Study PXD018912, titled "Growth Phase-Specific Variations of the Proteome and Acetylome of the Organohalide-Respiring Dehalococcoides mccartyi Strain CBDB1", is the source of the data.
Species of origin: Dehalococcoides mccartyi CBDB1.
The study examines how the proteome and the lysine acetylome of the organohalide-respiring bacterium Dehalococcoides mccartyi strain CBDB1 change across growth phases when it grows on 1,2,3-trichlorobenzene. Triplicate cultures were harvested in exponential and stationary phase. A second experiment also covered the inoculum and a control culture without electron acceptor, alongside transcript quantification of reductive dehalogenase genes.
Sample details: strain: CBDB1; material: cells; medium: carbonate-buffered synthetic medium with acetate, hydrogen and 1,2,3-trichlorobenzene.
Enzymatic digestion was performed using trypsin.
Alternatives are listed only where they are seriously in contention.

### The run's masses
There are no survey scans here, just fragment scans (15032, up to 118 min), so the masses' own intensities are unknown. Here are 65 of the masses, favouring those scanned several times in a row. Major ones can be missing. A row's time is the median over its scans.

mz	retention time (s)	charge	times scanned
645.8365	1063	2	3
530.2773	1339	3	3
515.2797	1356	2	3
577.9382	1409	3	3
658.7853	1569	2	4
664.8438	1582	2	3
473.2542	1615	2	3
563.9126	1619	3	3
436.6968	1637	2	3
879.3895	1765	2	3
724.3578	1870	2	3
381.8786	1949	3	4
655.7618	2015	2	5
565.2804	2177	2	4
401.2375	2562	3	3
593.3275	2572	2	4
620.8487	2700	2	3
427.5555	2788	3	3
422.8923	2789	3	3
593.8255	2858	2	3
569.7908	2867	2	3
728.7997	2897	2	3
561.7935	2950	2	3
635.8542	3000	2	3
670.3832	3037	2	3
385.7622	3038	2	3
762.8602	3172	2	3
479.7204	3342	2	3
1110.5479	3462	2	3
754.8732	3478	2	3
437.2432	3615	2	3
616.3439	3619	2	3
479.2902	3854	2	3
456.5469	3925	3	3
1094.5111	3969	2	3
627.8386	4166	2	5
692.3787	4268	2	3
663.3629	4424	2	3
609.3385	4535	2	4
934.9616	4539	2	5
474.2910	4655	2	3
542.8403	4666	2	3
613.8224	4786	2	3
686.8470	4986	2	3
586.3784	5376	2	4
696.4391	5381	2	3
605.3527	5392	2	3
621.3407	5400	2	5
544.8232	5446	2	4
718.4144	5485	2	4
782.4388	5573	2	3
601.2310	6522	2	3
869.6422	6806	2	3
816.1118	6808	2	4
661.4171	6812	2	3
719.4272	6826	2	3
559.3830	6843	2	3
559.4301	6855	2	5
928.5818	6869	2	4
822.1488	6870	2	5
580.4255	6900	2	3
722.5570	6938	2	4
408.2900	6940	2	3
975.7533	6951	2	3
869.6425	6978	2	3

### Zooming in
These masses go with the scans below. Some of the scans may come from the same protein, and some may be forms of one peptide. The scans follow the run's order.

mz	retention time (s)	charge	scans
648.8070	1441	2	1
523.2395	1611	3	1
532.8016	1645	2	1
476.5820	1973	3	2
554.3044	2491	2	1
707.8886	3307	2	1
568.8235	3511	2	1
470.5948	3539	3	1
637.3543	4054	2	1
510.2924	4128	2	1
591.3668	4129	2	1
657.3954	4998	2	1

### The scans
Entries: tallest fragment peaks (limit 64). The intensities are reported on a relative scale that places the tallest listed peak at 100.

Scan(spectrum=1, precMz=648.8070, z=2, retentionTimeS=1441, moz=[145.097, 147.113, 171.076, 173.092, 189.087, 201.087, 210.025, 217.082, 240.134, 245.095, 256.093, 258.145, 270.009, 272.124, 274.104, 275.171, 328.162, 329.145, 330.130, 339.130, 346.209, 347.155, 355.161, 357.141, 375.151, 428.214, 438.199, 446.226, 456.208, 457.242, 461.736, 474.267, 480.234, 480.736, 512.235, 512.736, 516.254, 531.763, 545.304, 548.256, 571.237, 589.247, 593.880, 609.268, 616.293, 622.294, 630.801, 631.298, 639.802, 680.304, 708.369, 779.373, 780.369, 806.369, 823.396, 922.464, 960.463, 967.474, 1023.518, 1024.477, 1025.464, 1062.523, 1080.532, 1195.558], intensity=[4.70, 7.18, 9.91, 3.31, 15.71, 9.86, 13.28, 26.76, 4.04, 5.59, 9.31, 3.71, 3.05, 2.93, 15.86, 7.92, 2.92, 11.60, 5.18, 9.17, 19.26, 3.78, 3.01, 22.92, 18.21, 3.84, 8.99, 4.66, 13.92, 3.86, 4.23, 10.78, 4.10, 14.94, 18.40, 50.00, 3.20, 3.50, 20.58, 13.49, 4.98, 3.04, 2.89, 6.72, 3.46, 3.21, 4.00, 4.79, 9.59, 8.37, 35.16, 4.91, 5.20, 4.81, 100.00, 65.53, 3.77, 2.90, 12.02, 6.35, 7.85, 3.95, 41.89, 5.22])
Ions assigned:
| m/z | ion |
|---|---|
| 147.113 | y1 +K |
| 275.171 | y2 +Q |
| 346.209 | y3 +A |
| 474.267 | y4 +Q |
| 545.304 | y5 +A |
| 708.369 | y6 +Y |
| 823.396 | y7 +D |
| 922.464 | y8 +V |
| 461.736 | y8^2 |
| 1023.518 | y9 +T |
| 1080.532 | y10 +G |
| 1195.558 | y11 +D |
| 217.082 | b2 +TD |
| 274.104 | b3 +G |
| 375.151 | b4 +T |
| 589.247 | b6 +VD |
| 258.145 | y2-NH3 |
| 457.242 | y4-NH3 |
| 806.369 | y7-NH3 |
| 1062.523 | y10-H2O |
| 531.763 | y10-H2O^2 |
| 256.093 | b3-H2O |
| 357.141 | b4-H2O |
| 456.208 | b5-H2O |
| 571.237 | b6-H2O |
| 189.087 | a2 |
| 347.155 | a4 |
| 639.802 | precursor-H2O^2 |
| 328.162 | QAQ internal |
Candidate peptides:
  TDGTVDYAQAQK, probability 0.99
Probably mixed in: AEAPM(ox)VATGM(ox)ER, charge 2, m/z 647.79; its peaks: b2 201.087, b3 272.124, y5 609.268, y6 680.304, y7 779.373

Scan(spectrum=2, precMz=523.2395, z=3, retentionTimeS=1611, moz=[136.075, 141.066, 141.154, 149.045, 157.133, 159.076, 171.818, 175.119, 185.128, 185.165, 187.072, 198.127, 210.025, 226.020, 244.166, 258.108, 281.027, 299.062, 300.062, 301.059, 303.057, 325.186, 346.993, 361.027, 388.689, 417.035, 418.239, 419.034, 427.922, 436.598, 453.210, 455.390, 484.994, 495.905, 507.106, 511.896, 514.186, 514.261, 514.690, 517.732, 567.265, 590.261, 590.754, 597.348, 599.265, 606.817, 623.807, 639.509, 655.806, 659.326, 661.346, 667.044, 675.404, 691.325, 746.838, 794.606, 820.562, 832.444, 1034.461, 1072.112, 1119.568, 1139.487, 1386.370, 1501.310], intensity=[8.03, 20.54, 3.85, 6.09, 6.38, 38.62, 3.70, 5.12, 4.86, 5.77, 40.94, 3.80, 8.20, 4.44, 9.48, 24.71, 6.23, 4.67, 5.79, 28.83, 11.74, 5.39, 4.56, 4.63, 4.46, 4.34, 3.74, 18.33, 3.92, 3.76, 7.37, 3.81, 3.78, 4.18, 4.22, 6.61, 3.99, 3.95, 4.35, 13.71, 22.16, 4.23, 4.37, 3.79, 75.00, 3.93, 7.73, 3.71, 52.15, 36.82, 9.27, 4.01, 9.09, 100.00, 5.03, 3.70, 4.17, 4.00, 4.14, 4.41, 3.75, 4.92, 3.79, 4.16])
Ions assigned:
| m/z | ion |
|---|---|
| 244.166 | y2 +PK |
| 661.346 | y5 +RNM(ox) |
| 388.689 | y6^2 +D |
| 453.210 | y7^2 +E |
| 1034.461 | y8 +E |
| 517.732 | y8^2 |
| 599.265 | y9^2 +Y |
| 655.806 | y10^2 +L |
| 691.325 | y11^2 +A |
| 187.072 | b2 +GE |
| 258.108 | b3 +A |
| 597.348 | y5-CH4SO |
| 567.265 | y9-CH4SO^2 |
| 590.261 | y9-H2O^2 |
| 590.754 | y9-NH3^2 |
| 623.807 | y10-CH4SO^2 |
| 659.326 | y11-CH4SO^2 |
| 746.838 | y12-H2O^2 |
| 159.076 | a2 |
| 157.133 | AL-CO internal |
| 185.128 | AL internal |
| 136.075 | Imm-Y |
Candidate peptides:
  GEALYEEDRNM(ox)PK, probability 0.99

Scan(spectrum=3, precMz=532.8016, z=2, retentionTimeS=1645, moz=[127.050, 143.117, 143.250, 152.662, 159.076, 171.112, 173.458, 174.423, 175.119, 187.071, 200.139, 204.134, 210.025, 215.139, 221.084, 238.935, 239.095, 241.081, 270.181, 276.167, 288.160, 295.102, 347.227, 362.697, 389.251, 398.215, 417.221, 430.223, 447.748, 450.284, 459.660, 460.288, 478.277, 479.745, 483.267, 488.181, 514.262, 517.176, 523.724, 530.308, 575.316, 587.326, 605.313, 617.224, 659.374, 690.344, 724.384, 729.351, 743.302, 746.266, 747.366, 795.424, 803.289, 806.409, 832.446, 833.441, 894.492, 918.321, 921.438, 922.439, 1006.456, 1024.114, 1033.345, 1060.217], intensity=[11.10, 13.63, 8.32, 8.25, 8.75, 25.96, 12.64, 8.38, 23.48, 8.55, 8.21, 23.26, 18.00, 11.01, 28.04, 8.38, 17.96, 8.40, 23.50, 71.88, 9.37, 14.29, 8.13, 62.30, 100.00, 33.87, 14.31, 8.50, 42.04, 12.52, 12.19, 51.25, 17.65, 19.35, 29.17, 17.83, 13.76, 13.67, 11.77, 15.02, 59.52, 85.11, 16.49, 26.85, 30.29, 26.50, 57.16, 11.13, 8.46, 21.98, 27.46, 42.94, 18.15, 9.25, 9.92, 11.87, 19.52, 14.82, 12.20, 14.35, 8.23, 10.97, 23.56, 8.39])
Ions assigned:
| m/z | ion |
|---|---|
| 175.119 | y1 +R |
| 417.221 | y4 +GNA |
| 530.308 | y5 +L |
| 587.326 | y6 +G |
| 724.384 | y7 +H |
| 362.697 | y7^2 |
| 795.424 | y8 +A |
| 398.215 | y8^2 |
| 894.492 | y9 +V |
| 447.748 | y9^2 |
| 483.267 | y10^2 +A |
| 171.112 | b2 +VA |
| 270.181 | b3 +V |
| 478.277 | b5 +AH |
| 143.117 | a2 |
| 450.284 | a5 |
Candidate peptides:
  VAVAHGLGNAR, probability 0.99

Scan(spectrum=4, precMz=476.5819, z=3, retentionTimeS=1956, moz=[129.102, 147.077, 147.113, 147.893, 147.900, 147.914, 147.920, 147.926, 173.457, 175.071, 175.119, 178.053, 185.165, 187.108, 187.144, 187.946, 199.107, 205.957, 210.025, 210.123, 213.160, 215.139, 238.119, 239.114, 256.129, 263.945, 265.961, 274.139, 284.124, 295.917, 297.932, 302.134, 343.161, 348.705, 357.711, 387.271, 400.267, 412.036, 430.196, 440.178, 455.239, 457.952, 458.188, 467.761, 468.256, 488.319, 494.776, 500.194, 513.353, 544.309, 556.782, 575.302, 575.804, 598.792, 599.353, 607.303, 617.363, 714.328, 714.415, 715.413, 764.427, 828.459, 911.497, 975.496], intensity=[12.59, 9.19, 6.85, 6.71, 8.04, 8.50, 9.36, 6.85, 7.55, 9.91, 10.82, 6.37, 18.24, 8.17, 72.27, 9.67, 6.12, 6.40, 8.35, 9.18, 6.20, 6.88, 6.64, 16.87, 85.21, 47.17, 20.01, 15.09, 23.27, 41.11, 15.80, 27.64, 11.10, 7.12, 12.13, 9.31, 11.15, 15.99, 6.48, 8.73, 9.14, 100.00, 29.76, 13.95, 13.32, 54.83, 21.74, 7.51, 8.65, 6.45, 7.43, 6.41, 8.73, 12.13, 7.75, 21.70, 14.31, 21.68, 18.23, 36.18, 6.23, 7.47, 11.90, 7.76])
Ions assigned:
| m/z | ion |
|---|---|
| 175.119 | y1 +R |
| 387.271 | y3 +VI |
| 488.319 | y4 +T |
| 617.363 | y5 +E |
| 714.415 | y6 +P |
| 357.711 | y6^2 |
| 828.459 | y7 +N |
| 975.496 | y8 +M(ox) |
| 556.782 | y9^2 +H |
| 607.303 | y10^2 +T |
| 215.139 | b2 +TI |
| 714.328 | b6 |
| 599.353 | y5-H2O |
| 348.705 | y6-H2O^2 |
| 911.497 | y8-CH4SO |
| 575.302 | y10-CH4SO^2 |
| 598.792 | y10-NH3^2 |
| 187.144 | a2 |
| 500.194 | THM(ox)N internal |
| 575.804 | y10-CH4SO^2+i |
Candidate peptides:
  TITHM(ox)NPETVIR, probability 0.99

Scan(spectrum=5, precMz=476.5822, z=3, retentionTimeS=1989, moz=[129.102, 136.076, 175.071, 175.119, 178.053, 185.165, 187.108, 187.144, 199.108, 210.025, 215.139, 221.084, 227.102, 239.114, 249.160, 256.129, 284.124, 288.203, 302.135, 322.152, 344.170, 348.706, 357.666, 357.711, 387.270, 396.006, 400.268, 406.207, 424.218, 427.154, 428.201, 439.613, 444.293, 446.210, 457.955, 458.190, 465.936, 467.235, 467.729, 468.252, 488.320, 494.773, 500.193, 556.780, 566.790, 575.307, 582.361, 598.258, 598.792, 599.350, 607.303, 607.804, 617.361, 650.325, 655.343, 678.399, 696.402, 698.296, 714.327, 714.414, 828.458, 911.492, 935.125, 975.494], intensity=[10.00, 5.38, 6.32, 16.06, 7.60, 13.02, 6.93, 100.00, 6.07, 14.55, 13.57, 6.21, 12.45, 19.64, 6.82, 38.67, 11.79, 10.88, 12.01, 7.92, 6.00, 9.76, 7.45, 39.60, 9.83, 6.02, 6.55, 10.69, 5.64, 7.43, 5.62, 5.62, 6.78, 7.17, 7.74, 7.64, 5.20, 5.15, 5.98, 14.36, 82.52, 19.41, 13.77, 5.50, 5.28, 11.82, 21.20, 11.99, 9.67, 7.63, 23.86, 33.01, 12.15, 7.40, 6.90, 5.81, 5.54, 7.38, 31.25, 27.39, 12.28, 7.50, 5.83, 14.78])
The same precursor as scan 4. The peaks in common include scan 4's y4, y5, y6, y6^2, y7, y8, y9^2 and y10^2.
Ions assigned:
| m/z | ion |
|---|---|
| 175.119 | y1 +R |
| 288.203 | y2 +I |
| 387.270 | y3 +V |
| 488.320 | y4 +T |
| 617.361 | y5 +E |
| 714.414 | y6 +P |
| 357.711 | y6^2 |
| 828.458 | y7 +N |
| 975.494 | y8 +M(ox) |
| 556.780 | y9^2 +H |
| 607.303 | y10^2 +T |
| 215.139 | b2 +TI |
| 714.327 | b6 |
| 357.666 | b6^2 |
| 599.350 | y5-H2O |
| 696.402 | y6-H2O |
| 348.706 | y6-H2O^2 |
| 911.492 | y8-CH4SO |
| 575.307 | y10-CH4SO^2 |
| 598.792 | y10-NH3^2 |
| 650.325 | b6-CH4SO |
| 187.144 | a2 |
| 199.108 | PE-CO internal |
| 227.102 | PE internal |
| 239.114 | TH internal |
| 500.193 | THM(ox)N internal |
| 607.804 | y10^2+i |
Candidate peptides:
  TITHM(ox)NPETVIR, probability 0.99

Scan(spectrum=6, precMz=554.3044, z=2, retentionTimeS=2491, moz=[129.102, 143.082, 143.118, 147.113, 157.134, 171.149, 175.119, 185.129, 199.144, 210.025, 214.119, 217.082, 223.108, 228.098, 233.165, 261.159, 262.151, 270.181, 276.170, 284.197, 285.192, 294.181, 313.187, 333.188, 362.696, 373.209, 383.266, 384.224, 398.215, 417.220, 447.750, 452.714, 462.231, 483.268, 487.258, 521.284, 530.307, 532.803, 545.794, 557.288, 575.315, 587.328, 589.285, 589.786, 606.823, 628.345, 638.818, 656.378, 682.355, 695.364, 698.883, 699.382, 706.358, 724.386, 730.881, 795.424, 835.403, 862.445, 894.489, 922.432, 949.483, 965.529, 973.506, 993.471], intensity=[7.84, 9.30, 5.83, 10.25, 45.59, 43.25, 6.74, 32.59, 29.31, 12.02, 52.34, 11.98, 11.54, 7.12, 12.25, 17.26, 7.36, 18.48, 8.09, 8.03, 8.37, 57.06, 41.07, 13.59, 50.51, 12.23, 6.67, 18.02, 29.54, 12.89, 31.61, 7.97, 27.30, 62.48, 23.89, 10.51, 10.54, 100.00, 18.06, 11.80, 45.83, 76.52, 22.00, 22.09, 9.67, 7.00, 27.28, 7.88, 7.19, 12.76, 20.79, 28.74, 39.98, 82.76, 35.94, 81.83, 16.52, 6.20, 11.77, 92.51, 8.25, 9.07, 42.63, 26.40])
Relative to scan 3, this peptide measures about 43.01 Da heavier. Shared peaks include scan 3's y6, y7, y7^2, y8, y8^2, y9, y9^2 and y10^2. Moved by the same mass: scan 3's b2 to 214.119, b3 to 313.187, b5 to 521.284.
Ions assigned:
| m/z | ion |
|---|---|
| 175.119 | y1 +R |
| 417.220 | y4 +GNA |
| 530.307 | y5 +L |
| 587.328 | y6 +G |
| 724.386 | y7 +H |
| 362.696 | y7^2 |
| 795.424 | y8 +A |
| 398.215 | y8^2 |
| 894.489 | y9 +V |
| 447.750 | y9^2 |
| 965.529 | y10 +A |
| 483.268 | y10^2 |
| 143.082 | b1 +(carb)-V |
| 214.119 | b2 +A |
| 313.187 | b3 +V |
| 384.224 | b4 +A |
| 521.284 | b5 +H |
| 285.192 | a3 |
| 545.794 | precursor-NH3^2 |
Candidate peptides:
  (carb)-VAVAHGLGNAR, probability 0.90

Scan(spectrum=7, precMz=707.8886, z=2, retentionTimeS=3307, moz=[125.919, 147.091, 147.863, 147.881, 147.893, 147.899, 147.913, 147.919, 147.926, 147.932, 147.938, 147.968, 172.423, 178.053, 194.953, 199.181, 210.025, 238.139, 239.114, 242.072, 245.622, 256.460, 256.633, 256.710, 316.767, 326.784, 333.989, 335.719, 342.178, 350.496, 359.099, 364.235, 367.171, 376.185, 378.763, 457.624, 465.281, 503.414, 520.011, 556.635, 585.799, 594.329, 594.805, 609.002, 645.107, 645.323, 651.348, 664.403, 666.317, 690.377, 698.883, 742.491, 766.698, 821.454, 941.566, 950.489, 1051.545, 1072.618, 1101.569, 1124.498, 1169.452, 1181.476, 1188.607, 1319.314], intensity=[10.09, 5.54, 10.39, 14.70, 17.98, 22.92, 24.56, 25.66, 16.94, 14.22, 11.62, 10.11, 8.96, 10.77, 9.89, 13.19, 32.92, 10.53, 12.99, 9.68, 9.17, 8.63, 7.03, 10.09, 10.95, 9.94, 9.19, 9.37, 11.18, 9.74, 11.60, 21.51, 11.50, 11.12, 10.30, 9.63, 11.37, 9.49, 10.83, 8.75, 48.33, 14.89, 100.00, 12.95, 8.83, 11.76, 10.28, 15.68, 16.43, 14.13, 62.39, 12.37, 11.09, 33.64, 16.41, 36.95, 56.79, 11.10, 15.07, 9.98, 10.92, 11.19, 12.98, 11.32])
Ions assigned:
| m/z | ion |
|---|---|
| 821.454 | y7 |
| 950.489 | y8 +E |
| 1051.545 | y9 +T |
| 1188.607 | y10 +H |
| 594.805 | y10^2 |
| 651.348 | y11^2 +L |
| 364.235 | b3 +LLH |
| 465.281 | b4 +T |
| 594.329 | b5 +E |
| 1101.569 | b9 |
| 585.799 | y10-H2O^2 |
| 199.181 | a2 |
| 698.883 | precursor-H2O^2 |
| 239.114 | HT internal |
Candidate peptides:
  LLHTEYTSRPVV, probability 0.99

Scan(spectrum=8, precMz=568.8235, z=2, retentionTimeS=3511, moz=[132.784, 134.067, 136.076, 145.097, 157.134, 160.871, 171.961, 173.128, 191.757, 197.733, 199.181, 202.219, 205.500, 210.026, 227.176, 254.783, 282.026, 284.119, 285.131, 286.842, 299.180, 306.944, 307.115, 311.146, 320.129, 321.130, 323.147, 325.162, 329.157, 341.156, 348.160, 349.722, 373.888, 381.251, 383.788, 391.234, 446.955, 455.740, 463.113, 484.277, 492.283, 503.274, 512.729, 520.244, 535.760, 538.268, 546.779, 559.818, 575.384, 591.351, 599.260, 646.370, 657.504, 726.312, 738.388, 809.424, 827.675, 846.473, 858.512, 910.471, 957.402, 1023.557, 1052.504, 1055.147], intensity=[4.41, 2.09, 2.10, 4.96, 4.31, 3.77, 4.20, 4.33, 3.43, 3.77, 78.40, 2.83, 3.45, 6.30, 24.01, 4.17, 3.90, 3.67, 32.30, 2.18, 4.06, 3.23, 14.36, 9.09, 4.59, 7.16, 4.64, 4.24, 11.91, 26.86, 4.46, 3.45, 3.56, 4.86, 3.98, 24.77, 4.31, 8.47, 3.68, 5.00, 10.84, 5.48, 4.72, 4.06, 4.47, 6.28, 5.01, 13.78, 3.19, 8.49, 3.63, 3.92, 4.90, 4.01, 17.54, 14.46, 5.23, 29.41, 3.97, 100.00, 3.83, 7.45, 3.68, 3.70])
Ions assigned:
| m/z | ion |
|---|---|
| 391.234 | y3 +PFK |
| 492.283 | y4 +T |
| 591.351 | y5 +V |
| 738.388 | y6 +M(ox) |
| 809.424 | y7 +A |
| 910.471 | y8 +T |
| 455.740 | y8^2 |
| 1023.557 | y9 +I |
| 227.176 | b2 +LI |
| 846.473 | y8-CH4SO |
| 503.274 | y9-H2O^2 |
| 381.251 | b4-H2O |
| 199.181 | a2 |
| 559.818 | precursor-H2O^2 |
| 320.129 | TAM(ox) internal |
| 348.160 | M(ox)VT internal |
Candidate peptides:
  LITAM(ox)VTPFK, probability 0.99

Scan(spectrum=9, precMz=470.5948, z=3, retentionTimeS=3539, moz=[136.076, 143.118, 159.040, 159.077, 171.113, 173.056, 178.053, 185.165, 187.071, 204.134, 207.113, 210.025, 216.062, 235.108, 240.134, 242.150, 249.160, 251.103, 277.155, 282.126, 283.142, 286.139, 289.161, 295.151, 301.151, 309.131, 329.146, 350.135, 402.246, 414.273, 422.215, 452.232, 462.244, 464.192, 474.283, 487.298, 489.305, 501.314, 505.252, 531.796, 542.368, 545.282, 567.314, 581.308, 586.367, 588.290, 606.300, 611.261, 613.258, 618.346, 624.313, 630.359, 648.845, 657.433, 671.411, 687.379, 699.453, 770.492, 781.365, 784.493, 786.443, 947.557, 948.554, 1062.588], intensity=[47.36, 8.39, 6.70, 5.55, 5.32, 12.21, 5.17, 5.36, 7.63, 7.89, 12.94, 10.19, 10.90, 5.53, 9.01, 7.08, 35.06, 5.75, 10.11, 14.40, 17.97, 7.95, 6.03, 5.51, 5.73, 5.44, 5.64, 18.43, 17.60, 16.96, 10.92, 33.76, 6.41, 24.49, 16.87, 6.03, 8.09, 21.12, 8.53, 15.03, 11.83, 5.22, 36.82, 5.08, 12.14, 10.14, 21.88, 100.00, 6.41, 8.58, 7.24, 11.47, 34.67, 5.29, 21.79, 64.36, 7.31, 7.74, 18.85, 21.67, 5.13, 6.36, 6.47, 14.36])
Ions assigned:
| m/z | ion |
|---|---|
| 204.134 | y2 +GK |
| 414.273 | y4 +PL |
| 542.368 | y5 +K |
| 671.411 | y6 +E |
| 784.493 | y7 +L |
| 947.557 | y8 +Y |
| 474.283 | y8^2 |
| 1062.588 | y9 +D |
| 531.796 | y9^2 |
| 567.314 | y10^2 +A |
| 648.845 | y11^2 +Y |
| 277.155 | b2 +IY |
| 249.160 | a2 |
| 350.135 | YAD internal |
| 136.076 | Imm-Y |
| 948.554 | y8+i |
Candidate peptides:
  IYADYLEKPLGK, probability 0.99

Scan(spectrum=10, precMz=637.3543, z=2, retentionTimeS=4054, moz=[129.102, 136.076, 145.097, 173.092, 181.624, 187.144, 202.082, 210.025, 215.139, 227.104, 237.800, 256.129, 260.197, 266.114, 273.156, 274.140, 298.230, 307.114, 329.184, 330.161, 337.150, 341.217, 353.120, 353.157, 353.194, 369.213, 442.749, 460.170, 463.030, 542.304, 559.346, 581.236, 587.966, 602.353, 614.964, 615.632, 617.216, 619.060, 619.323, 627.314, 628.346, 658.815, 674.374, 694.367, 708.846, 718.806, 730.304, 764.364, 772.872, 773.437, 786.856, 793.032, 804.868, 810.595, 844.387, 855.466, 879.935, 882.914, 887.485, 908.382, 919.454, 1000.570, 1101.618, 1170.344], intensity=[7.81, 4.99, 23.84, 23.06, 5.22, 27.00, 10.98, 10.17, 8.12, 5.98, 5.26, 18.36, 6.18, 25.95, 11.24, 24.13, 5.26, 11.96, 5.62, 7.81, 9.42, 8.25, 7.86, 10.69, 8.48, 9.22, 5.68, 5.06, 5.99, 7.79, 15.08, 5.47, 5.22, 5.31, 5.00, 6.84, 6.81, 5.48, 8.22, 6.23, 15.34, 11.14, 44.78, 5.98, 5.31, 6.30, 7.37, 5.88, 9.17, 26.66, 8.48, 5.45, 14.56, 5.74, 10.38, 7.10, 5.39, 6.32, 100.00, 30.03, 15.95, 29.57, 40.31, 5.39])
Ions assigned:
| m/z | ion |
|---|---|
| 260.197 | y2 +LK |
| 559.346 | y5 +GLE |
| 674.374 | y6 +D |
| 773.437 | y7 +V |
| 887.485 | y8 +N |
| 1000.570 | y9 +L |
| 1101.618 | y10 +T |
| 173.092 | b2 +TA |
| 274.140 | b3 +T |
| 129.102 | y1-H2O |
| 542.304 | y10-H2O^2 |
| 256.129 | b3-H2O |
| 369.213 | b4-H2O |
| 145.097 | a2 |
| 628.346 | precursor-H2O^2 |
| 187.144 | TL-CO internal |
| 215.139 | TL internal |
| 329.184 | TLN internal |
Candidate peptides:
  TATLNVDGLELK, probability 0.99

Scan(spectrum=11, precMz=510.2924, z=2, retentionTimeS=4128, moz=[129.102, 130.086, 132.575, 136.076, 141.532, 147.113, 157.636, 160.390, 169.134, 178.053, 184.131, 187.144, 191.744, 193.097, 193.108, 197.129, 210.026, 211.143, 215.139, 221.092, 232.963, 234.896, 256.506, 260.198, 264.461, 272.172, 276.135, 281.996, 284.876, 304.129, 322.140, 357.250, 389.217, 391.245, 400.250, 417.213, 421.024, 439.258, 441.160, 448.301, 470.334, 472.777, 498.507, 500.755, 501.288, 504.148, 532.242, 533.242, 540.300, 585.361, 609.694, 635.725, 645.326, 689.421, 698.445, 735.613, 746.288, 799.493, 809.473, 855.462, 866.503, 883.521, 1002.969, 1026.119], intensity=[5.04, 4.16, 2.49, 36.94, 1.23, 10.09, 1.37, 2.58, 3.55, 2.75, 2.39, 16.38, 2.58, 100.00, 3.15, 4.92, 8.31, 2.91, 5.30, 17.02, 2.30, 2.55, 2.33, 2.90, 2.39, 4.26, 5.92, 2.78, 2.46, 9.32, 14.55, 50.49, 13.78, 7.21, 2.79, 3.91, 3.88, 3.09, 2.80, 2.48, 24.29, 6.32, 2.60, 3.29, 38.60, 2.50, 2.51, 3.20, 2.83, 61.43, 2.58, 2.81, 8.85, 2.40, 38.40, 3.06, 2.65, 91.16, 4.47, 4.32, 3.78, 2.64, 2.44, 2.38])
Ions assigned:
| m/z | ion |
|---|---|
| 147.113 | y1 +K |
| 260.198 | y2 +I |
| 357.250 | y3 +P |
| 470.334 | y4 +L |
| 585.361 | y5 +D |
| 698.445 | y6 +I |
| 799.493 | y7 +T |
| 400.250 | y7^2 |
| 221.092 | b2 +GY |
| 322.140 | b3 +T |
| 129.102 | y1-H2O |
| 130.086 | y1-NH3 |
| 391.245 | y7-H2O^2 |
| 472.777 | y8-H2O^2 |
| 304.129 | b3-H2O |
| 417.213 | b4-H2O |
| 532.242 | b5-H2O |
| 645.326 | b6-H2O |
| 855.462 | b8-H2O |
| 193.097 | a2 |
| 501.288 | precursor-H2O^2 |
| 187.144 | TI-CO internal |
| 197.129 | TI-H2O internal |
| 211.143 | LP internal |
| 215.139 | TI internal |
| 439.258 | IDLP internal |
| 136.076 | Imm-Y |
Candidate peptides:
  GYTIDLPIK, probability 0.99

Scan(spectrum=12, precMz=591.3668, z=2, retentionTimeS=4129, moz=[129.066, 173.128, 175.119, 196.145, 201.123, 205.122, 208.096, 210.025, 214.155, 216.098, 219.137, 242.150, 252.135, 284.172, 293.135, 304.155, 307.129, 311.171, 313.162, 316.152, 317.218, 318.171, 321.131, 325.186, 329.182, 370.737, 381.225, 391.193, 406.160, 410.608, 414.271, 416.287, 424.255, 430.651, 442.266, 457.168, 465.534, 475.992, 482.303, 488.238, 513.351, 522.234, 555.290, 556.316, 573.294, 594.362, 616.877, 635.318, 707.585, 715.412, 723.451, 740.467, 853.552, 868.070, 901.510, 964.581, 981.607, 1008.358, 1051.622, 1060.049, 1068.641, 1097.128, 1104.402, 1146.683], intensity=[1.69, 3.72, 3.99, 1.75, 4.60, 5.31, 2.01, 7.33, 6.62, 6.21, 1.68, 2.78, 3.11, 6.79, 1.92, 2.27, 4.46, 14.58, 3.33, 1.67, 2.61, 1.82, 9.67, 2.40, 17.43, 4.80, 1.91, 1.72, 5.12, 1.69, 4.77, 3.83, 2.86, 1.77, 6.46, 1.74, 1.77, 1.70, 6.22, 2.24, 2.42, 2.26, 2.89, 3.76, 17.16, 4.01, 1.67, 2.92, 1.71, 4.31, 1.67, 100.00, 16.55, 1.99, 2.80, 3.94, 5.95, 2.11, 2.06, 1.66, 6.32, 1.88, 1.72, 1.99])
Ions assigned:
| m/z | ion |
|---|---|
| 317.218 | y3 +GIK |
| 416.287 | y4 +V |
| 740.467 | y7 +PNI |
| 370.737 | y7^2 |
| 853.552 | y8 +I |
| 981.607 | y9 +Q |
| 1068.641 | y10 +S |
| 201.123 | b2 +LS |
| 329.182 | b3 +Q |
| 442.266 | b4 +I |
| 964.581 | y9-NH3 |
| 1051.622 | y10-NH3 |
| 311.171 | b3-H2O |
| 424.255 | b4-H2O |
| 173.128 | a2 |
| 414.271 | a4 |
| 214.155 | QI-CO internal |
| 216.098 | SQ internal |
| 242.150 | QI internal |
| 325.186 | IPN internal |
| 594.362 | PNIVGI internal |
Candidate peptides:
  LSQIPNIVGIK, probability 0.99

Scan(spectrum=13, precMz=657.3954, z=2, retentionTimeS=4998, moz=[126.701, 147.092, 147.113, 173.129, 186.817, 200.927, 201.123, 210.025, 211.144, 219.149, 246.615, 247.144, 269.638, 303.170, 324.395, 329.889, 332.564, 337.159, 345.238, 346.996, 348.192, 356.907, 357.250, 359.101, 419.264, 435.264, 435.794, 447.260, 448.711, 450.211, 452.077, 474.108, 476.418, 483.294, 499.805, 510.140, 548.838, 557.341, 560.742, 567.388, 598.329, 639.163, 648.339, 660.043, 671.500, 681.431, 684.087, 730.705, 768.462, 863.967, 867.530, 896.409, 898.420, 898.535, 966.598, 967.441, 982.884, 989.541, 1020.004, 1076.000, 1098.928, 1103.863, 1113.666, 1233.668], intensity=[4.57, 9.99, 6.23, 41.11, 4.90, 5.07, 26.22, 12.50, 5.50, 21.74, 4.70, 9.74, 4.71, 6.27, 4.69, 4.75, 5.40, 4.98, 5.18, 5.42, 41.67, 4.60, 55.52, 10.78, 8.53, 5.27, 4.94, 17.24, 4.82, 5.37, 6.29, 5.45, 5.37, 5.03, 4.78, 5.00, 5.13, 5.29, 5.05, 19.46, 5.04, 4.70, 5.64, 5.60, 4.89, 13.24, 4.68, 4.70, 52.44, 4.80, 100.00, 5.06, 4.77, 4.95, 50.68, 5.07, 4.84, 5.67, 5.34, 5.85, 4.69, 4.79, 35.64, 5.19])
Ions assigned:
| m/z | ion |
|---|---|
| 147.113 | y1 +K |
| 357.250 | y3 +PI |
| 567.388 | y5 +PI |
| 681.431 | y6 +N |
| 768.462 | y7 +S |
| 867.530 | y8 +V |
| 966.598 | y9 +V |
| 1113.666 | y10 +F |
| 557.341 | y10^2 |
| 201.123 | b2 +SL |
| 348.192 | b3 +F |
| 447.260 | b4 +V |
| 173.129 | a2 |
| 419.264 | a4 |
| 211.144 | PI internal |
| 219.149 | FV-CO internal |
| 247.144 | FV internal |
Candidate peptides:
  SLFVVSNPIPIK, probability 0.99

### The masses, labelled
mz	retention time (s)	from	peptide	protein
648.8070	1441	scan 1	TDGTVDYAQAQK	dapA
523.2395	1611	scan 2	GEALYEEDRNM(ox)PK	hymC
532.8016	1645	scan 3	VAVAHGLGNAR	hymC
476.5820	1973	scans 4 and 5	TITHM(ox)NPETVIR	dapA
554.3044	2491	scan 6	(carb)-VAVAHGLGNAR	hymC
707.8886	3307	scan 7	LLHTEYTSRPVV	hymC
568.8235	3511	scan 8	LITAM(ox)VTPFK	dapA
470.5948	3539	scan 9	IYADYLEKPLGK	hymC
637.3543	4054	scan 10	TATLNVDGLELK	hymC
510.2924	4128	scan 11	GYTIDLPIK	dapA
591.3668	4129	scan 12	LSQIPNIVGIK	dapA
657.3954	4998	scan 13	SLFVVSNPIPIK	dapA

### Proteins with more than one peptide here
- Scans 1, 4, 5, 8, 11, 12 and 13: 6 peptides of 4-hydroxy-tetrahydrodipicolinate synthase (dapA, Q3ZXV3). These scans cover residues 7-28, 141-163, 244-255 and 289-297 of its 297 residues.
- Scans 2, 3, 6, 7, 9 and 10: 5 peptides of [Fe] hydrogenase, large subunit HymC (hymC, A0A916NU51). These scans cover residues 456-478, 522-534, 546-557 and 562-573 of its 573 residues.